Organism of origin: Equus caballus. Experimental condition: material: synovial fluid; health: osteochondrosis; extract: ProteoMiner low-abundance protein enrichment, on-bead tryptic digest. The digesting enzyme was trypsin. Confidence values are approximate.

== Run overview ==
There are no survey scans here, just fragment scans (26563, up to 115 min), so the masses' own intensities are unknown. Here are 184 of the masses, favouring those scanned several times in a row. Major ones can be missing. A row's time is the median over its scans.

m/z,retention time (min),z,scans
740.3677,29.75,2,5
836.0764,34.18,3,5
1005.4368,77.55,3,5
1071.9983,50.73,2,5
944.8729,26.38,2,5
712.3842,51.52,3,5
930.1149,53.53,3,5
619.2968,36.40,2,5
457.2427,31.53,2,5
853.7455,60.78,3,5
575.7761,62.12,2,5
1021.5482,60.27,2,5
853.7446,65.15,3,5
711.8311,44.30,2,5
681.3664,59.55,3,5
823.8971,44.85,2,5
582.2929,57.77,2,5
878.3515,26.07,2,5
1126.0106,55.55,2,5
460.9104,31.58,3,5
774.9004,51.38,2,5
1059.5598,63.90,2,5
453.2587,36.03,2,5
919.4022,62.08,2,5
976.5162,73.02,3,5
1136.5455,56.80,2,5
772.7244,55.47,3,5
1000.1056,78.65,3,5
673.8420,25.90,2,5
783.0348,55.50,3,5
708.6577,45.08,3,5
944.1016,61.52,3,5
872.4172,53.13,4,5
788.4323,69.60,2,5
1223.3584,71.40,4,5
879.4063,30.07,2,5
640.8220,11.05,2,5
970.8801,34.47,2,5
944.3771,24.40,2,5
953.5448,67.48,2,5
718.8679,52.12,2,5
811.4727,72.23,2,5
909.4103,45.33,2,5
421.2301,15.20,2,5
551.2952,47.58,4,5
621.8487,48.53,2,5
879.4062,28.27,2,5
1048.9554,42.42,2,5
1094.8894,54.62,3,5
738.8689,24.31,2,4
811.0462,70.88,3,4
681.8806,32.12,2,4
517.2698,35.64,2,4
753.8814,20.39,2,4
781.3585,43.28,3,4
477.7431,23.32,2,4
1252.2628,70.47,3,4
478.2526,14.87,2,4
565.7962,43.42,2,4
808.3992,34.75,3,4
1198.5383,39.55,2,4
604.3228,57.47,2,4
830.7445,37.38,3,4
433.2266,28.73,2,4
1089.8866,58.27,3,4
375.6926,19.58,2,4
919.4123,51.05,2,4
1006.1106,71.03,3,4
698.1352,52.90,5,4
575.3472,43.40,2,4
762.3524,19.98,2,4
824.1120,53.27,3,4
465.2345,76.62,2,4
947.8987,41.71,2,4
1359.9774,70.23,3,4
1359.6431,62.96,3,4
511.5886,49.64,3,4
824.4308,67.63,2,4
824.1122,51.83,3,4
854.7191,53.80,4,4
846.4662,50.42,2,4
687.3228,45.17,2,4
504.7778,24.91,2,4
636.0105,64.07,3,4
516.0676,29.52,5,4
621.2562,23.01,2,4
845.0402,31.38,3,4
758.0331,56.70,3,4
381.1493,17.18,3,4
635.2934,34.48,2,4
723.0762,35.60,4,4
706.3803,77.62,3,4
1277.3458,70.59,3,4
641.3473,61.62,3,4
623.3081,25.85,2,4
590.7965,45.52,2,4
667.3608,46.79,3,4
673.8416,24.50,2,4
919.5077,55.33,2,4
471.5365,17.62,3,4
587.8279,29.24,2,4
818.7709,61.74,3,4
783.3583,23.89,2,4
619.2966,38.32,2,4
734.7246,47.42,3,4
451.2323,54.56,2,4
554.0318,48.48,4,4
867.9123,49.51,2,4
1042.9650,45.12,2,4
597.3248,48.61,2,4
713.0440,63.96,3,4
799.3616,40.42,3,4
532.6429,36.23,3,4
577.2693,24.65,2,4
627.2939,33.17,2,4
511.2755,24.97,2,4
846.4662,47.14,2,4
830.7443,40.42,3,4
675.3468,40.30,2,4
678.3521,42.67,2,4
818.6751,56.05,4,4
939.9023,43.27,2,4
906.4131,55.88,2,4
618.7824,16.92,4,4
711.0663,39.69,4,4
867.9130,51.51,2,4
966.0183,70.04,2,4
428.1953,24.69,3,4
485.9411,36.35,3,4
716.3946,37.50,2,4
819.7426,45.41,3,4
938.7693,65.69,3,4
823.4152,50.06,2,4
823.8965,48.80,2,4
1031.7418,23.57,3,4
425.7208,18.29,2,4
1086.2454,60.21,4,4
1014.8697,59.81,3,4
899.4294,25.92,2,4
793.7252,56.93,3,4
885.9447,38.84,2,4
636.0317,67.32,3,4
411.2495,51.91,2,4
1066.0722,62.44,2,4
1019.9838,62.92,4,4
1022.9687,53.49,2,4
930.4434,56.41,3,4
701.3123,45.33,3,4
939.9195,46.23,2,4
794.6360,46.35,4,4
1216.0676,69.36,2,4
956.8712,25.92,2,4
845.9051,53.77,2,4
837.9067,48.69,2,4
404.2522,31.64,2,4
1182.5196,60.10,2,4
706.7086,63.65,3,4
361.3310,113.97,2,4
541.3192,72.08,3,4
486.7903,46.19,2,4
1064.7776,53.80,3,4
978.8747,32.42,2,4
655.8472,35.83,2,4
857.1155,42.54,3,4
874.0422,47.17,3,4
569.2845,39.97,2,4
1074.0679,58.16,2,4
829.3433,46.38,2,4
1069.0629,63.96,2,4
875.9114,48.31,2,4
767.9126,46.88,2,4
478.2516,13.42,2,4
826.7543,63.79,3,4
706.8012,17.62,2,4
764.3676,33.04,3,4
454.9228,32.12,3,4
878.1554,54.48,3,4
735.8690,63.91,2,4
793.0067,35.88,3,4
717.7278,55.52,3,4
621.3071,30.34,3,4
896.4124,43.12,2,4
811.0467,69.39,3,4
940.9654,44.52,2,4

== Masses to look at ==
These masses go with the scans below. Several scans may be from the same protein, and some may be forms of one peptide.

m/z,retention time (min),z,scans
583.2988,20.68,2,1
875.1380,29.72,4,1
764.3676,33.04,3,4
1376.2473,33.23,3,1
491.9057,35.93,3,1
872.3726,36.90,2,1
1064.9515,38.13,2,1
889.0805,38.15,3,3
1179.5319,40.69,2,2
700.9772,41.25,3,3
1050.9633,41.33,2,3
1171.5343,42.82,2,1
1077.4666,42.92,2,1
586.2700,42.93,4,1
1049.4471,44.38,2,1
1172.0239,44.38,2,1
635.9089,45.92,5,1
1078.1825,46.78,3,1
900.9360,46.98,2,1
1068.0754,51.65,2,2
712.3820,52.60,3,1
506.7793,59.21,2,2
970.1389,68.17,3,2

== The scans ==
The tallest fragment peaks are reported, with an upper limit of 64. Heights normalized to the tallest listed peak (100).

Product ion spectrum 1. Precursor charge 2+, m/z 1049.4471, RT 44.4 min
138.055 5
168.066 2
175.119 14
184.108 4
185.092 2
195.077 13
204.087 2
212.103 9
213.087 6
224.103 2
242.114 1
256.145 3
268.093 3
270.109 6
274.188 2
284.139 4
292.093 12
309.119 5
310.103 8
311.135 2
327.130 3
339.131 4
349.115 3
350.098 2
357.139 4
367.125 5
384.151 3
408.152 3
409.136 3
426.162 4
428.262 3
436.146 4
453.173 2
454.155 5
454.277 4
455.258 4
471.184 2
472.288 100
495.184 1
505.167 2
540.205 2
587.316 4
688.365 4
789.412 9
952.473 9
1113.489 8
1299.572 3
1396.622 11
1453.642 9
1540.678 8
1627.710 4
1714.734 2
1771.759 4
Top hit: not identified

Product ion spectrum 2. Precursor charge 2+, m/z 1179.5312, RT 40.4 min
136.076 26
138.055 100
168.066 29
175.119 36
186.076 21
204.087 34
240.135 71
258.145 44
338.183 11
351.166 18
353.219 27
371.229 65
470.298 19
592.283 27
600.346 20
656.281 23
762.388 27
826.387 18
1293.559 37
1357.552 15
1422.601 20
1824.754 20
Top hit: EKLVEC[+57.0215]LEGNC[+57.0215]AEGLGM[+15.9949]NYR
Estimated confidence: probable, 90%
Lower-ranked matches: none
Source protein: Prothrombin (F2, F7BFJ1)
Ion assignments: 136.076: Imm-Y | 175.119: y1 | 240.135: b2-H2O | 258.145: b2 | 338.183: y2 | 353.219: b3-H2O | 371.229: b3 | 470.298: b4 | 592.283: y5-CH4SO | 656.281: y5 | 762.388: y7-CH4SO | 826.387: y7 | 1293.559: y12-CH4SO | 1357.552: y12 | 1422.601: y13-CH4SO | 1824.754: y16-CH4SO

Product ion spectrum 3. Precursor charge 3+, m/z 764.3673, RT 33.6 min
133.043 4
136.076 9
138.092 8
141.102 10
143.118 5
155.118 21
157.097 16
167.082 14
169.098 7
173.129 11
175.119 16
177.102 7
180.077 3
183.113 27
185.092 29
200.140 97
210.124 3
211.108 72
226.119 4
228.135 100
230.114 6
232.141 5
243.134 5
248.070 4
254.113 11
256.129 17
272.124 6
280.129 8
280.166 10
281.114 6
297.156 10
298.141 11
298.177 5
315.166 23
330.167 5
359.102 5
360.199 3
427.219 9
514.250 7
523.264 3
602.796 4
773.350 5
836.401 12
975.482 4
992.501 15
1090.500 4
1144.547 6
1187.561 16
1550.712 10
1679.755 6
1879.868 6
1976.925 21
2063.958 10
Top hit: NLSPSLESC[+57.0215]VPDRGQQYQGR
Estimated confidence: secure, 99%
Lower-ranked matches: none
Source protein: Prothrombin (F2, F7BFJ1)
Ion assignments: 133.043: Imm-C(cam) | 136.076: Imm-Y | 157.097: int. SP-CO | 167.082: int. SP-H2O | 175.119: y1 | 185.092: int. SP | 200.140: a2 | 210.124: b2-H2O | 211.108: b2-NH3 | 228.135: b2 | 232.141: y2 | 243.134: int. LE | 248.070: int. SC[+57.0215] | 254.113: int. SPS-H2O | 272.124: int. SPS | 280.166: int. LSP-H2O | 297.156: b3-H2O | 298.141: b3-NH3 | 298.177: int. LSP | 315.166: b3 | 330.167: int. SLE | 360.199: y3 | 427.219: int. PSLE | 514.250: int. PSLES | 523.264: y4 | 602.796: y10 2+ | 836.401: y7 | 975.482: y8-NH3 | 992.501: y8 | 1090.500: y9-NH3 | 1187.561: y10-NH3 | 1550.712: y13 | 1679.755: y14 | 1879.868: y16 | 1976.925: y17 | 2063.958: y18

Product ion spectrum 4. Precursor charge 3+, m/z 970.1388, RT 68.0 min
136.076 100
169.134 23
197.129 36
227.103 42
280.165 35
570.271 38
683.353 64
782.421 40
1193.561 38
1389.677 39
Top hit: [+57.0215]-VPVGC[+57.0215]LVSNYFPEPVTVSWNC[+57.0215]DALK
Estimated confidence: outside chance, 35%
Lower-ranked matches: none
Source protein: Immunoglobulin heavy constant mu (IGHM, H9GZQ9), if the peptide is right
Ion assignments: 136.076: Imm-Y | 169.134: int. PV-CO | 197.129: int. PV | 227.103: int. PE | 570.271: b5 | 683.353: b6 | 782.421: b7 | 1193.561: y10 | 1389.677: y12

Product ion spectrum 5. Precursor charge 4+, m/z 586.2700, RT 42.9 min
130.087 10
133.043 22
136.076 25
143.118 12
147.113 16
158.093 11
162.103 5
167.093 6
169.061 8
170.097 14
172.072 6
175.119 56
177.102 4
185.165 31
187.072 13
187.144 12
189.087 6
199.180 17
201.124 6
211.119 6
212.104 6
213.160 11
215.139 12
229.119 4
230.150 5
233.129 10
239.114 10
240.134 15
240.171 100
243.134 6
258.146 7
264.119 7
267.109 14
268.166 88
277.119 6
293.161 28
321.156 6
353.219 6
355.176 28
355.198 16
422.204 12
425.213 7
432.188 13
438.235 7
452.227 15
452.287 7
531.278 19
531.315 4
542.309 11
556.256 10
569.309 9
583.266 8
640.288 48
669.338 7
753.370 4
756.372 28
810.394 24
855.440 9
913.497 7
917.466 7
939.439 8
Against scan 2, the neutral mass is about 16.00 Da lighter. The peaks in common include scan 2's b2 and y1. Moved by the same mass: that scan's y5 to 640.288, y7 to 810.394.
Top hit: EKLVEC[+57.0215]LEGNC[+57.0215]AEGLGMNYR
Estimated confidence: probable, 90%
Lower-ranked matches: none
Source protein: Prothrombin (F2, F7BFJ1)
Ion assignments: 133.043: Imm-C(cam) | 136.076: Imm-Y | 158.093: y1-NH3 | 175.119: y1 | 230.150: a2 | 240.134: b2-H2O | 258.146: b2 | 321.156: y2-NH3 | 353.219: b3-H2O | 452.227: y3 | 452.287: b4-H2O | 583.266: y4 | 640.288: y5 | 753.370: y6 | 810.394: y7 | 939.439: y8
Probably co-isolated: EGMVSIMSYR, charge 2, m/z 586.78; its peaks: 187.072: b2 | 425.213: y3 | 556.256: y4 | 669.338: y5 | 756.372: y6 | 855.440: y7

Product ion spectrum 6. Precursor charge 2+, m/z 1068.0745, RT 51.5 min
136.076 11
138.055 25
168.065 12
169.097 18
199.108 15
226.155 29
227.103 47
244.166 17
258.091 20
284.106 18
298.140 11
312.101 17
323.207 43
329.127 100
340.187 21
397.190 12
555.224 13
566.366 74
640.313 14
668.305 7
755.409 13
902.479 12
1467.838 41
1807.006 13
Top hit: C[+57.0215]PAPELPGGPSVFIFPPKPK
Estimated confidence: probable, 90%
Lower-ranked matches: none
Source protein: Immunoglobulin heavy constant mu (IGHM, H9GZQ9)
Ion assignments: 169.097: int. PA | 199.108: int. PE-CO | 226.155: y2-H2O | 227.103: int. PE | 244.166: y2 | 258.091: b2 | 298.140: int. APE | 323.207: int. PPK | 329.127: b3 | 340.187: int. PEL | 555.224: b5 | 566.366: y5 | 640.313: a6 | 668.305: b6 | 1467.838: y14 | 1807.006: y17

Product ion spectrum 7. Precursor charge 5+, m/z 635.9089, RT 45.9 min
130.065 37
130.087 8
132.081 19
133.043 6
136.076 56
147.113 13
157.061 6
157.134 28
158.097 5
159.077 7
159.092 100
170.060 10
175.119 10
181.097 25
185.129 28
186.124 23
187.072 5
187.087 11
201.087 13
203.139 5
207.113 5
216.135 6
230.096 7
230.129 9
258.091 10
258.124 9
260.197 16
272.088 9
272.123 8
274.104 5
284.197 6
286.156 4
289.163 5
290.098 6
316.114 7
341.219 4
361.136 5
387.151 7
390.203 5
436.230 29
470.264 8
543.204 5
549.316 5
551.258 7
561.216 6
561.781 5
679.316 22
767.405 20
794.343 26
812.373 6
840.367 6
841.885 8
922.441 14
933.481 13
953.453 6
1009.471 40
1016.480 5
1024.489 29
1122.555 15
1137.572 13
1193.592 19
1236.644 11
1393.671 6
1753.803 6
Top hit: LAVTTHGSPC[+57.0215]LVWASSDAEALSKDQDFNR
Estimated confidence: secure, 99%
Lower-ranked matches: none
Source protein: Prothrombin (F2, F7BFJ1)
Ion assignments: 133.043: Imm-C(cam) | 157.134: a2 | 159.077: int. AS | 159.092: Imm-W | 175.119: y1 | 185.129: b2 | 187.072: int. DA | 201.087: int. AE | 216.135: int. SK | 230.096: int. PC[+57.0215]-CO | 230.129: int. WA-CO | 258.091: int. PC[+57.0215] | 258.124: int. WA | 272.088: int. SSD-H2O | 272.123: int. AEA | 274.104: int. SDA | 284.197: b3 | 286.156: int. VW | 289.163: y2 | 290.098: int. SSD | 316.114: int. DAE | 361.136: int. ASSD | 387.151: int. DAEA | 436.230: y3 | 551.258: y4 | 561.781: y9 2+ | 679.316: y5 | 767.405: b8 | 794.343: y6 | 841.885: y15 2+ | 922.441: y7 | 1009.471: y8 | 1024.489: b10 | 1122.555: y9 | 1137.572: b11 | 1193.592: y10 | 1236.644: b12 | 1393.671: y12 | 1753.803: y16

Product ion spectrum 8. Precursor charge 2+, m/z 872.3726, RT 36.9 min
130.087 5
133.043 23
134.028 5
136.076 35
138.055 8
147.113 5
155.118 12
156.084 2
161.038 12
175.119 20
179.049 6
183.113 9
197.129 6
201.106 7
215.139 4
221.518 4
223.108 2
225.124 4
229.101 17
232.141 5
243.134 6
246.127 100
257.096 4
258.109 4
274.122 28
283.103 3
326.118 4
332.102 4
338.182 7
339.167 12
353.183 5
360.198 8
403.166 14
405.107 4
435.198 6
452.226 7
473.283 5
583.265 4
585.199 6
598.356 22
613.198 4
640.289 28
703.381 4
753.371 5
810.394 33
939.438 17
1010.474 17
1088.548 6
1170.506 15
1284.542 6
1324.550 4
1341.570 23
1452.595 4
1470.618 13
Against scan 5, the neutral mass is about 598.32 Da lighter. Shared peaks include scan 5's y1, y3, y4, y5, y6, y7 and y8.
Top hit: C[+57.0215]LEGNC[+57.0215]AEGLGMNYR
Estimated confidence: probable, 90%
Lower-ranked matches: none
Source protein: Prothrombin (F2, F7BFJ1)
Ion assignments: 133.043: a1 | 136.076: Imm-Y | 175.119: y1 | 215.139: int. LE-CO | 225.124: int. LE-H2O | 243.134: int. LE | 246.127: a2 | 258.109: int. AEG | 274.122: b2 | 332.102: int. GNC[+57.0215] | 338.182: y2 | 403.166: b3 | 435.198: y3-NH3 | 452.226: y3 | 583.265: y4 | 640.289: y5 | 753.371: y6 | 810.394: y7 | 939.438: y8 | 1010.474: y9 | 1170.506: y10 | 1284.542: y11 | 1324.550: y12-NH3 | 1341.570: y12 | 1452.595: y13-H2O | 1470.618: y13

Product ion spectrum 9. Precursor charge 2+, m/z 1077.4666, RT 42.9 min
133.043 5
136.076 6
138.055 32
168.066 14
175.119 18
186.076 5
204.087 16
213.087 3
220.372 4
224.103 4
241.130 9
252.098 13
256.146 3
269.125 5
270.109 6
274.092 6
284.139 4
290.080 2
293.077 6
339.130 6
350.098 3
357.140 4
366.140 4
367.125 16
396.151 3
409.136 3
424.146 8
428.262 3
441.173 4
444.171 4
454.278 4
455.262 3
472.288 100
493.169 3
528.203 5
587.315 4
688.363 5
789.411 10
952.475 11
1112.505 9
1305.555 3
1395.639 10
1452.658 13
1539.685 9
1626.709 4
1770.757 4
Top hit: [+57.0215]-NPDGSSSGPWC[+57.0215]YTTDPTVR
Estimated confidence: outside chance, 35%
Lower-ranked matches: none
Source protein: Prothrombin (F2, F7BFJ1), if the peptide is right
Ion assignments: 133.043: Imm-C(cam) | 136.076: Imm-Y | 175.119: y1 | 213.087: int. PD | 241.130: a2 | 252.098: b2-NH3 | 256.146: int. PW-CO | 269.125: b2 | 270.109: int. PDG | 284.139: int. PW | 357.140: int. PDGS | 366.140: b3-H2O | 367.125: b3-NH3 | 424.146: b4-NH3 | 441.173: b4 | 444.171: int. PWC[+57.0215] | 454.278: y4-H2O | 455.262: y4-NH3 | 472.288: y4 | 528.203: b5 | 587.315: y5 | 688.363: y6 | 789.411: y7 | 952.475: y8 | 1112.505: y9 | 1395.639: y11 | 1452.658: y12 | 1539.685: y13 | 1626.709: y14

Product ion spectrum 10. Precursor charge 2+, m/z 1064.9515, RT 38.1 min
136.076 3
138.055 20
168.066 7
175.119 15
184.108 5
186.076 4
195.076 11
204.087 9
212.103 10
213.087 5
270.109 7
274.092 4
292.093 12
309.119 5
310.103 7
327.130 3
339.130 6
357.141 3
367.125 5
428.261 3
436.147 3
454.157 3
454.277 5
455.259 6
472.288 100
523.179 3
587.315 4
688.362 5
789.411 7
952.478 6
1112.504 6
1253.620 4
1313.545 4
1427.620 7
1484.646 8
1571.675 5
Top hit: NPDGSSSGPW[+31.9898]C[+57.0215]YTTDPTVR
Estimated confidence: probable, 90%
Lower-ranked matches: none
Source protein: Prothrombin (F2, F7BFJ1)
Ion assignments: 136.076: Imm-Y | 175.119: y1 | 184.108: a2 | 195.076: b2-NH3 | 212.103: b2 | 213.087: int. PD | 270.109: int. PDG | 309.119: b3-H2O | 310.103: b3-NH3 | 327.130: b3 | 357.141: int. PDGS | 367.125: b4-NH3 | 454.157: b5-NH3 | 454.277: y4-H2O | 455.259: y4-NH3 | 472.288: y4 | 587.315: y5 | 688.362: y6 | 789.411: y7 | 952.478: y8 | 1112.504: y9 | 1313.545: y10-NH3 | 1427.620: y11 | 1484.646: y12 | 1571.675: y13

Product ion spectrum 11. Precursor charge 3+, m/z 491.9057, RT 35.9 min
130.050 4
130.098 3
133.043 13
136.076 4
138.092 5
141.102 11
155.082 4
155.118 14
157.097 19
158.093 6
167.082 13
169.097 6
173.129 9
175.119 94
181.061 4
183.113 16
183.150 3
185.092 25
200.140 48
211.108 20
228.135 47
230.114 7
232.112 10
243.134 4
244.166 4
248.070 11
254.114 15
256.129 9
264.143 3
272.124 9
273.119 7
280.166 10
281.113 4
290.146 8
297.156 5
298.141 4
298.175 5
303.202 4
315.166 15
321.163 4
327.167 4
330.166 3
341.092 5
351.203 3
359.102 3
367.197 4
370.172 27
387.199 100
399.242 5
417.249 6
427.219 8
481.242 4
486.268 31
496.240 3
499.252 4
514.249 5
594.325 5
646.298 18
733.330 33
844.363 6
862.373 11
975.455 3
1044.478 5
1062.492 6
Against scan 3, this peptide measures about 817.38 Da lighter. The peaks in common include that scan's b2, b3 and y1. Moved by the same mass: scan 3's y13 to 733.330 (y6 here), y14 to 862.373 (y7 here), y16 to 1062.492 (y9 here).
Top hit: NLSPSLESC[+57.0215]VPDR
Estimated confidence: secure, 99%
Lower-ranked matches: none
Source protein: Prothrombin (F2, F7BFJ1)
Ion assignments: 133.043: Imm-C(cam) | 157.097: int. SP-CO | 158.093: y1-NH3 | 167.082: int. SP-H2O | 175.119: y1 | 185.092: int. SP | 200.140: a2 | 211.108: b2-NH3 | 228.135: b2 | 243.134: int. LE | 248.070: int. SC[+57.0215] | 254.114: int. SPS-H2O | 272.124: int. SPS | 273.119: y2-NH3 | 280.166: int. LSP-H2O | 290.146: y2 | 297.156: b3-H2O | 298.141: b3-NH3 | 298.175: int. LSP | 315.166: b3 | 330.166: int. SLE | 370.172: y3-NH3 | 387.199: y3 | 427.219: int. PSLE | 481.242: b5-H2O | 486.268: y4 | 499.252: b5 | 514.249: int. PSLES | 594.325: b6-H2O | 646.298: y5 | 733.330: y6 | 844.363: y7-H2O | 862.373: y7 | 975.455: y8 | 1044.478: y9-H2O | 1062.492: y9

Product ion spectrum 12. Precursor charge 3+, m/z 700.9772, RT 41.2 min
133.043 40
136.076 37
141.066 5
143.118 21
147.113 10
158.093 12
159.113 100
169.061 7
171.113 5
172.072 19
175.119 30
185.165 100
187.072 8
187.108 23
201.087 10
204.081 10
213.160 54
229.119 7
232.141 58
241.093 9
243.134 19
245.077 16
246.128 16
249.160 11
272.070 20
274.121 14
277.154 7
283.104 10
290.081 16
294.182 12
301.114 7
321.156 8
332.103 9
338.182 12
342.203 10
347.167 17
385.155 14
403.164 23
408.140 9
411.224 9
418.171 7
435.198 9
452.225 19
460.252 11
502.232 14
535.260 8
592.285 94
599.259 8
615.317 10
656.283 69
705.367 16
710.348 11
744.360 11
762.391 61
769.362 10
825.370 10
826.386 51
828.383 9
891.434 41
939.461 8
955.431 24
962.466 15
Relative to scan 2, the neutral mass is about 257.14 Da lighter. Recurring here: scan 2's y1, y2, y5 and y7. Shifted by that mass: scan 2's b4 to 213.160 (b2 here).
Top hit: LVEC[+57.0215]LEGNC[+57.0215]AEGLGM[+15.9949]NYR
Estimated confidence: secure, 99%
Lower-ranked matches: none
Source protein: Prothrombin (F2, F7BFJ1)
Ion assignments: 133.043: Imm-C(cam) | 136.076: Imm-Y | 158.093: y1-NH3 | 175.119: y1 | 185.165: a2 | 213.160: b2 | 283.104: int. EGN-H2O | 301.114: int. EGN | 321.156: y2-NH3 | 332.103: int. GNC[+57.0215] | 338.182: y2 | 342.203: b3 | 385.155: int. EC[+57.0215]L-H2O | 403.164: int. EC[+57.0215]L | 435.198: y3-NH3 | 452.225: y3 | 502.232: b4 | 535.260: y4-CH4SO | 592.285: y5-CH4SO | 599.259: y4 | 615.317: b5 | 656.283: y5 | 705.367: y6-CH4SO | 744.360: b6 | 762.391: y7-CH4SO | 769.362: y6 | 826.386: y7 | 891.434: y8-CH4SO | 955.431: y8 | 962.466: y9-CH4SO

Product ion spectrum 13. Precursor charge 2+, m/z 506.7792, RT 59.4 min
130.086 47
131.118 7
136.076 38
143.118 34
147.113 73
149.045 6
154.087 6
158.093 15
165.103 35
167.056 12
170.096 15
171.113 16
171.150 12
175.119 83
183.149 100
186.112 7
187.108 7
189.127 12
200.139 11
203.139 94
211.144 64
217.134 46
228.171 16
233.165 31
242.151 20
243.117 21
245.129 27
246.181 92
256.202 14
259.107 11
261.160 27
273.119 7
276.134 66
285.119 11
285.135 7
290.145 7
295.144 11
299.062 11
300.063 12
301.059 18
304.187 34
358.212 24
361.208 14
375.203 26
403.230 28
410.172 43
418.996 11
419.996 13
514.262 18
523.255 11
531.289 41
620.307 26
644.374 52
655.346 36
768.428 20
Top hit: FPLFFDVK
Estimated confidence: probable, 95%
Lower-ranked matches: none
Source protein: Prothrombin (F2, F7BFJ1)
Ion assignments: 130.086: y1-NH3 | 147.113: y1 | 217.134: a2 | 228.171: y2-H2O | 245.129: b2 | 246.181: y2 | 358.212: b3 | 361.208: y3 | 410.172: int. FFD | 523.255: int. LFFD | 620.307: int. PLFFD | 655.346: y5 | 768.428: y6

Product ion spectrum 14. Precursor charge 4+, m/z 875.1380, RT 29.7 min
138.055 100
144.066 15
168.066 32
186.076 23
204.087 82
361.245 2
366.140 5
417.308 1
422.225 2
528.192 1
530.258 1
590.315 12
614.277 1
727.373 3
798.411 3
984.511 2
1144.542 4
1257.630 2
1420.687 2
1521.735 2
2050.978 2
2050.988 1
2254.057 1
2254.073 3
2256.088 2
Top hit: SSLNQTYIC[+57.0215]SVAHPASSTK carrying about 1445 Da of N-glycan of unsettled composition, taking the precursor as the M+2 isotope peak
Estimated confidence: probable, 90%
Lower-ranked matches: none
Source protein: Immunoglobulin heavy constant mu (IGHM, H9GZQ9)
Ion assignments: 138.055: HexNAc fragment | 144.066: HexNAc fragment | 168.066: HexNAc-2H2O | 186.076: HexNAc-H2O | 204.087: HexNAc | 366.140: HexHexNAc | 422.225: y4 | 528.192: Hex2HexNAc | 530.258: b5 | 590.315: y6 | 614.277: b6-NH3 | 727.373: y7 | 798.411: y8 | 984.511: y10 | 1144.542: y11 | 1257.630: y12 | 1420.687: y13 | 1521.735: y14 | 2050.988: Y0 | 2254.073: Y1

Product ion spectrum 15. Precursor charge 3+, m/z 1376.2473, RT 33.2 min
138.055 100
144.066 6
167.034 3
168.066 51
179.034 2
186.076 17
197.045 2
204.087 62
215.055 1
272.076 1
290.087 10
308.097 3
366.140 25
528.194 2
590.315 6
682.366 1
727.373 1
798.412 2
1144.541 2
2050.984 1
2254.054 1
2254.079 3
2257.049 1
Top hit: SSLN[+2074.7094]QTYIC[+57.0215]SVAHPASSTK at M+1
Estimated confidence: probable, 90%
Lower-ranked matches: none
Source protein: Immunoglobulin heavy constant mu (IGHM, H9GZQ9)
Ion assignments: 138.055: HexNAc fragment | 144.066: HexNAc fragment | 168.066: HexNAc-2H2O | 186.076: HexNAc-H2O | 204.087: HexNAc | 290.087: NeuGc-H2O | 308.097: NeuGc | 366.140: HexHexNAc | 528.194: Hex2HexNAc | 590.315: y6 | 727.373: y7 | 798.412: y8 | 1144.541: y11 | 2050.984: Y0 | 2254.054: Y1

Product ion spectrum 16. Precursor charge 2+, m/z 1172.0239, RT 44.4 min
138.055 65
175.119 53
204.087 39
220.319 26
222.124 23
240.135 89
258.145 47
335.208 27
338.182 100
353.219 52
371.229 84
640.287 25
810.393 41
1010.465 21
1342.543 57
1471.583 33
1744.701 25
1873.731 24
Compared with scan 5, this peptide measures about 0.98 Da heavier. Shared peaks include scan 5's b2, y1, y5 and y7.
Top hit: EKLVEC[+57.0215]LEGN[+0.9840]C[+57.0215]AEGLGMNYR
Estimated confidence: probable, 90%
Lower-ranked matches: none
Source protein: Prothrombin (F2, F7BFJ1)
Ion assignments: 175.119: y1 | 240.135: b2-H2O | 258.145: b2 | 338.182: y2 | 353.219: b3-H2O | 371.229: b3 | 640.287: y5 | 810.393: y7 | 1010.465: y9 | 1342.543: y12 | 1471.583: y13 | 1744.701: y15 | 1873.731: y16

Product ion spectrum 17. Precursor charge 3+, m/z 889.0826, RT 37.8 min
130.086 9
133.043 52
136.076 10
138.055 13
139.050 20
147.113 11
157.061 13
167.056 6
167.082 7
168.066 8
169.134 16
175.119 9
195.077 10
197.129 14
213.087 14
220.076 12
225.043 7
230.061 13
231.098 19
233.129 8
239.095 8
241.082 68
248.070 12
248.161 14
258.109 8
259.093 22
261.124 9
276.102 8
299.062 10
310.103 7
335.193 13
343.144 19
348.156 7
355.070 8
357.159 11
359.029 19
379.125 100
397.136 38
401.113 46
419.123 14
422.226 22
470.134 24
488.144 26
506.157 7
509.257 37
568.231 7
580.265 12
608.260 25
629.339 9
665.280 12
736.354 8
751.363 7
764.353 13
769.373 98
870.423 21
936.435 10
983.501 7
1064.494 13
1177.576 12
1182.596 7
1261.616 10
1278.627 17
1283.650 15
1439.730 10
Top hit: EEC[+57.0215]SIPVC[+57.0215]GGHGVTAQLTPYSSSTK
Estimated confidence: secure, 99%
Lower-ranked matches: none
Source protein: Prothrombin (F2, F7BFJ1)
Ion assignments: 130.086: y1-NH3 | 133.043: Imm-C(cam) | 136.076: Imm-Y | 147.113: y1 | 169.134: int. PV-CO | 197.129: int. PV | 220.076: int. C[+57.0215]S-CO | 230.061: int. C[+57.0215]S-H2O | 231.098: a2 | 233.129: int. PY-CO | 241.082: b2-H2O | 248.070: int. C[+57.0215]S | 248.161: y2 | 259.093: b2 | 261.124: int. PY | 335.193: y3 | 348.156: int. PYS | 357.159: int. PVC[+57.0215] | 401.113: b3-H2O | 419.123: b3 | 422.226: y4 | 488.144: b4-H2O | 506.157: b4 | 509.257: y5 | 608.260: int. PVC[+57.0215]GGH | 751.363: y7-H2O | 769.373: y7 | 870.423: y8 | 983.501: y9 | 1182.596: y11 | 1283.650: y12 | 1439.730: y14

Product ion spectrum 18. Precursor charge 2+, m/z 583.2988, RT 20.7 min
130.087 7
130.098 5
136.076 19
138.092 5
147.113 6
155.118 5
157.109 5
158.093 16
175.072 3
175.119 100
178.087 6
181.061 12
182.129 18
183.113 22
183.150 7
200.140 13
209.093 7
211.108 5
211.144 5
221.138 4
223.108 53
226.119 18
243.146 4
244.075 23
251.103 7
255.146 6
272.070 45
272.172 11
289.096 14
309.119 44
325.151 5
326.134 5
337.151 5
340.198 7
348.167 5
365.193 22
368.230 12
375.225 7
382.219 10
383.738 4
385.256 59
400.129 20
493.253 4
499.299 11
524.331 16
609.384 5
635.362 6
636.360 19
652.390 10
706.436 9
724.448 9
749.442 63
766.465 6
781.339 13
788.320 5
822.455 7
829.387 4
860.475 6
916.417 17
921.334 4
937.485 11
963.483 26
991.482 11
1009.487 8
Top hit: [-17.0265]-QC[+57.0215]QPQRPLR
Estimated confidence: probable, 95%
Lower-ranked matches: none
Source protein: Endosialin (CD248, A0A3Q2HA78)
Ion assignments: 157.109: y1-H2O | 158.093: y1-NH3 | 175.119: y1 | 183.150: int. PL-CO | 211.144: int. PL | 226.119: int. QP | 244.075: a2 | 272.070: b2 | 289.096: int. C[+57.0215]Q | 368.230: y3-NH3 | 375.225: y6-NH3 2+ | 382.219: int. PQR | 383.738: y6 2+ | 385.256: y3 | 400.129: b3 | 524.331: y4-NH3 | 652.390: y5-NH3 | 749.442: y6-NH3 | 766.465: y6 | 781.339: b6 | 963.483: a8 | 991.482: b8

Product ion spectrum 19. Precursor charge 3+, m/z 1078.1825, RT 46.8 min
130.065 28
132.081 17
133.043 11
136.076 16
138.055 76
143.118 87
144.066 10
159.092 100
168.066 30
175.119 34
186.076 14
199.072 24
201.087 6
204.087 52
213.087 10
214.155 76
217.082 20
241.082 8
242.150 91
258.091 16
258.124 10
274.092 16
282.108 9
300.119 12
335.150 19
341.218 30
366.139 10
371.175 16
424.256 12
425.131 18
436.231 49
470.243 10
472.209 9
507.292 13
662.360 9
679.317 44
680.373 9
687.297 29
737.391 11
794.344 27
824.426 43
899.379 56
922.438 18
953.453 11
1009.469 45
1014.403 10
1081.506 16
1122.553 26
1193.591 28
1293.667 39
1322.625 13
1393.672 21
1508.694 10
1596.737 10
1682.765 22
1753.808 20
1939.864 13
Relative to scan 7, this peptide measures about 57.02 Da heavier. The peaks in common include scan 7's y5, y6, y7, y8, y9, y10, y12 and y16. Shifted by that mass: that scan's b2 to 242.150, b3 to 341.218, b8 to 824.426, b10 to 1081.506, b12 to 1293.667.
Top hit: [+57.0215]-LAVTTHGSPC[+57.0215]LVWASSDAEALSKDQDFNR
Estimated confidence: favoured, 75%
Lower-ranked matches: none
Source protein: Prothrombin (F2, F7BFJ1), if the peptide is right
Ion assignments: 133.043: Imm-C(cam) | 143.118: a1 | 159.092: Imm-W | 175.119: y1 | 201.087: int. AE | 214.155: a2 | 242.150: b2 | 258.091: int. PC[+57.0215] | 258.124: int. WA | 341.218: b3 | 371.175: int. PC[+57.0215]L | 424.256: b4-H2O | 436.231: y3 | 470.243: int. PC[+57.0215]LV | 662.360: b6-H2O | 679.317: y5 | 680.373: b6 | 737.391: b7 | 794.344: y6 | 824.426: b8 | 922.438: y7 | 1009.469: y8 | 1081.506: b10 | 1122.553: y9 | 1193.591: y10 | 1293.667: b12 | 1322.625: y11 | 1393.672: y12 | 1508.694: y13 | 1682.765: y15 | 1753.808: y16 | 1939.864: y17

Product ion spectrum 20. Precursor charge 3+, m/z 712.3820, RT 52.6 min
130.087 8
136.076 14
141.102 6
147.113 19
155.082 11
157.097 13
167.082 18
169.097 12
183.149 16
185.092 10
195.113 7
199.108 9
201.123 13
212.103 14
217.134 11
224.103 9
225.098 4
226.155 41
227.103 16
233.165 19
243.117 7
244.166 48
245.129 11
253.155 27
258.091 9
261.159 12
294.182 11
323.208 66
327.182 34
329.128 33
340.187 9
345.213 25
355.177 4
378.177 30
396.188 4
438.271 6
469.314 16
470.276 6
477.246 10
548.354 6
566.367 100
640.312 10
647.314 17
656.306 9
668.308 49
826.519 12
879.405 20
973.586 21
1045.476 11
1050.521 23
The same neutral mass as scan 6, in a different charge state. Shared peaks include that scan's b2, b3, b6, y2 and y5.
Top hit: C[+57.0215]PAPELPGGPSVFIFPPKPK
Estimated confidence: secure, 99%
Lower-ranked matches: none
Source protein: Immunoglobulin heavy constant mu (IGHM, H9GZQ9)
Ion assignments: 130.087: y1-NH3 | 147.113: y1 | 212.103: int. PGG | 226.155: y2-H2O | 244.166: y2 | 258.091: b2 | 323.208: int. PPK | 329.128: b3 | 340.187: int. PEL | 396.188: int. PGGPS | 469.314: y4 | 470.276: int. FPPK | 566.367: y5 | 640.312: a6 | 668.308: b6 | 826.519: y7 | 879.405: b9 | 973.586: y8 | 1045.476: b11-H2O

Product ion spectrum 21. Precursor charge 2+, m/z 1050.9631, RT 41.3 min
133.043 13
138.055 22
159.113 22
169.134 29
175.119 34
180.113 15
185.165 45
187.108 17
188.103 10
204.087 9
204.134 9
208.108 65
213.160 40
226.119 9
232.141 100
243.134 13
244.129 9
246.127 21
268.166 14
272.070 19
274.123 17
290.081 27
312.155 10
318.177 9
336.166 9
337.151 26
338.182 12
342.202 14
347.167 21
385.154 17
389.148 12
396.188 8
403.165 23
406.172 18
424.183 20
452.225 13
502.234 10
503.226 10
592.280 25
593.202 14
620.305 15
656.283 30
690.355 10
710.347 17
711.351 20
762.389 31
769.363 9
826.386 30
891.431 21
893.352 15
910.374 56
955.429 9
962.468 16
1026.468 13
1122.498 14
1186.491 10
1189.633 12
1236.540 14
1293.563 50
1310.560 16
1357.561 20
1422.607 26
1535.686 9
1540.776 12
The same neutral mass as scan 12, at another charge and at about the same time. Recurring here: that scan's b4, y1, y2, y3, y5, y6, y7 and y8.
Top hit: LVEC[+57.0215]LEGNC[+57.0215]AEGLGM[+15.9949]NYR
Estimated confidence: secure, 99%
Lower-ranked matches: none
Source protein: Prothrombin (F2, F7BFJ1)
Ion assignments: 133.043: Imm-C(cam) | 175.119: y1 | 185.165: a2 | 213.160: b2 | 338.182: y2 | 342.202: b3 | 385.154: int. EC[+57.0215]L-H2O | 389.148: int. VEC[+57.0215] | 403.165: int. EC[+57.0215]L | 452.225: y3 | 502.234: b4 | 592.280: y5-CH4SO | 656.283: y5 | 762.389: y7-CH4SO | 769.363: y6 | 826.386: y7 | 891.431: y8-CH4SO | 955.429: y8 | 962.468: y9-CH4SO | 1026.468: y9 | 1122.498: y10-CH4SO | 1186.491: y10 | 1236.540: y11-CH4SO | 1293.563: y12-CH4SO | 1357.561: y12 | 1422.607: y13-CH4SO | 1535.686: y14-CH4SO

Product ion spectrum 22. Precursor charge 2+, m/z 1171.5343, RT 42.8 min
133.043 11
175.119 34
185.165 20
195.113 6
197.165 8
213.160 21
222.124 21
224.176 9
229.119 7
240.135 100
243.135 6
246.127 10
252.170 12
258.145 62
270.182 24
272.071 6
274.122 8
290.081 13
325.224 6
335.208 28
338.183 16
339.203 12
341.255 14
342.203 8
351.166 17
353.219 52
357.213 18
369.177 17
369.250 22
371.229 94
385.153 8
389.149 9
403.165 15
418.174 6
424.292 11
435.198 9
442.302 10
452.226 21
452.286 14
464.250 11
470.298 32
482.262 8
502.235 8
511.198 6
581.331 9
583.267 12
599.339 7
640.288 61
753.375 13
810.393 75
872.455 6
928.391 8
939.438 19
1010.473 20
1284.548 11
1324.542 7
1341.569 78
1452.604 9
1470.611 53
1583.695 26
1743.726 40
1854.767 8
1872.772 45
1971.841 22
The same neutral mass as scan 5, at another charge and at about the same time. Recurring here: that scan's b2, y1, y3, y4, y5, y6, y7 and y8.
Top hit: EKLVEC[+57.0215]LEGNC[+57.0215]AEGLGMNYR
Estimated confidence: secure, 99%
Lower-ranked matches: none
Source protein: Prothrombin (F2, F7BFJ1)
Ion assignments: 133.043: Imm-C(cam) | 175.119: y1 | 185.165: int. LV-CO | 213.160: int. LV | 229.119: int. VE | 240.135: b2-H2O | 243.135: int. LE | 246.127: int. C[+57.0215]L-CO | 258.145: b2 | 272.071: int. EC[+57.0215]-H2O | 274.122: int. C[+57.0215]L | 290.081: int. EC[+57.0215] | 338.183: y2 | 341.255: int. KLV | 342.203: int. LVE | 353.219: b3-H2O | 371.229: b3 | 385.153: int. EC[+57.0215]L-H2O | 389.149: int. VEC[+57.0215] | 403.165: int. EC[+57.0215]L | 435.198: y3-NH3 | 442.302: a4 | 452.226: y3 | 452.286: b4-H2O | 470.298: b4 | 502.235: int. LVEC[+57.0215] | 581.331: b5-H2O | 583.267: y4 | 599.339: b5 | 640.288: y5 | 753.375: y6 | 810.393: y7 | 872.455: b7 | 939.438: y8 | 1010.473: y9 | 1284.548: y11 | 1324.542: y12-NH3 | 1341.569: y12 | 1452.604: y13-H2O | 1470.611: y13 | 1583.695: y14 | 1743.726: y15 | 1854.767: y16-H2O | 1872.772: y16 | 1971.841: y17

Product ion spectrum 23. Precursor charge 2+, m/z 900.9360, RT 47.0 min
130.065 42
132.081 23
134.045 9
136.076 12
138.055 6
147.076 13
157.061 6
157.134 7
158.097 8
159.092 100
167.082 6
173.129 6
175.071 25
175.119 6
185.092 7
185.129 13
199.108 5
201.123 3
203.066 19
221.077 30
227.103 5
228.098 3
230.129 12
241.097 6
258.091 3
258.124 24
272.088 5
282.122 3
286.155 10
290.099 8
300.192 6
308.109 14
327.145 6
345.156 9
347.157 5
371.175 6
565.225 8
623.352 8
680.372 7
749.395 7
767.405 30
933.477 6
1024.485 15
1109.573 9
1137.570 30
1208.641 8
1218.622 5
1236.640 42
Relative to scan 7, the neutral mass is about 1374.65 Da lighter. Recurring here: scan 7's b2, b8, b10, b11 and b12.
Top hit: LAVTTHGSPC[+57.0215]LVWASSD
Estimated confidence: secure, 99%
Lower-ranked matches: none
Source protein: Prothrombin (F2, F7BFJ1)
Ion assignments: 134.045: y1 | 147.076: int. SS-CO | 157.061: int. SS-H2O | 157.134: a2 | 159.092: Imm-W | 167.082: int. SP-H2O | 173.129: int. VT-CO | 175.071: int. SS | 185.092: int. SP | 185.129: b2 | 201.123: int. VT | 203.066: y2-H2O | 221.077: y2 | 230.129: int. WA-CO | 258.091: int. PC[+57.0215] | 258.124: int. WA | 282.122: int. HGS | 286.155: int. VW | 290.099: y3-H2O | 308.109: y3 | 327.145: int. WAS-H2O | 345.156: int. WAS | 371.175: int. PC[+57.0215]L | 565.225: y5 | 623.352: b6 | 680.372: b7 | 749.395: b8-H2O | 767.405: b8 | 1024.485: b10 | 1109.573: a11 | 1137.570: b11 | 1208.641: a12 | 1218.622: b12-H2O | 1236.640: b12

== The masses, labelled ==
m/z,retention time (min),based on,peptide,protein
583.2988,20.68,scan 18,[-17.0265]-QC[+57.0215]QPQRPLR,CD248
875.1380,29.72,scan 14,"SSLNQTYIC[+57.0215]SVAHPASSTK, glycosylated (about 1445 Da of glycan, composition uncertain), taking the precursor as the M+2 isotope peak",IGHM
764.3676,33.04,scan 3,NLSPSLESC[+57.0215]VPDRGQQYQGR,Prothrombin (F7BFJ1)
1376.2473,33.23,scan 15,SSLN[+2074.7094]QTYIC[+57.0215]SVAHPASSTK at M+1,IGHM
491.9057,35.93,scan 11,NLSPSLESC[+57.0215]VPDR,Prothrombin (F7BFJ1)
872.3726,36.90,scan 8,C[+57.0215]LEGNC[+57.0215]AEGLGMNYR,Prothrombin (F7BFJ1)
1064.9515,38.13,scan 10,NPDGSSSGPW[+31.9898]C[+57.0215]YTTDPTVR,Prothrombin (F7BFJ1)
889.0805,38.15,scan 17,EEC[+57.0215]SIPVC[+57.0215]GGHGVTAQLTPYSSSTK,Prothrombin (F7BFJ1)
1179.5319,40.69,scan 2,EKLVEC[+57.0215]LEGNC[+57.0215]AEGLGM[+15.9949]NYR,Prothrombin (F7BFJ1)
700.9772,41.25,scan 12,LVEC[+57.0215]LEGNC[+57.0215]AEGLGM[+15.9949]NYR,Prothrombin (F7BFJ1)
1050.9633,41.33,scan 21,LVEC[+57.0215]LEGNC[+57.0215]AEGLGM[+15.9949]NYR,Prothrombin (F7BFJ1)
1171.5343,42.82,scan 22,EKLVEC[+57.0215]LEGNC[+57.0215]AEGLGMNYR,Prothrombin (F7BFJ1)
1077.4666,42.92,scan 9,[+57.0215]-NPDGSSSGPWC[+57.0215]YTTDPTVR (only a guess),"Prothrombin (F7BFJ1), if the peptide is right"
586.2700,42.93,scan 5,EKLVEC[+57.0215]LEGNC[+57.0215]AEGLGMNYR,Prothrombin (F7BFJ1)
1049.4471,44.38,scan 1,unknown,-
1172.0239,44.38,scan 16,EKLVEC[+57.0215]LEGN[+0.9840]C[+57.0215]AEGLGMNYR,Prothrombin (F7BFJ1)
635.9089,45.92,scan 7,LAVTTHGSPC[+57.0215]LVWASSDAEALSKDQDFNR,Prothrombin (F7BFJ1)
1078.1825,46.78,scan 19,[+57.0215]-LAVTTHGSPC[+57.0215]LVWASSDAEALSKDQDFNR (uncertain),"Prothrombin (F7BFJ1), if the peptide is right"
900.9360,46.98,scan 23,LAVTTHGSPC[+57.0215]LVWASSD,Prothrombin (F7BFJ1)
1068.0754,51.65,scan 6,C[+57.0215]PAPELPGGPSVFIFPPKPK,IGHM
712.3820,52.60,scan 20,C[+57.0215]PAPELPGGPSVFIFPPKPK,IGHM
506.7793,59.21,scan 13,FPLFFDVK,Prothrombin (F7BFJ1)
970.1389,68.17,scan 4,[+57.0215]-VPVGC[+57.0215]LVSNYFPEPVTVSWNC[+57.0215]DALK (only a guess),"IGHM, if the peptide is right"

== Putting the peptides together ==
- Scans 2, 3, 5, 7, 8, 10, 11, 12, 13, 16, 17, 21, 22 and 23: 10 peptides of Prothrombin (F2, F7BFJ1). These scans cover residues 99-118, 160-178, 180-253 and 320-327 of its 622 residues. Scans 9 and 19 may belong here too.
- Scans 6, 14, 15 and 20: 2 peptides of Immunoglobulin heavy constant mu (IGHM, H9GZQ9). These scans cover residues 203-221 and 236-255 of its 525 residues. Scan 4 may belong here too.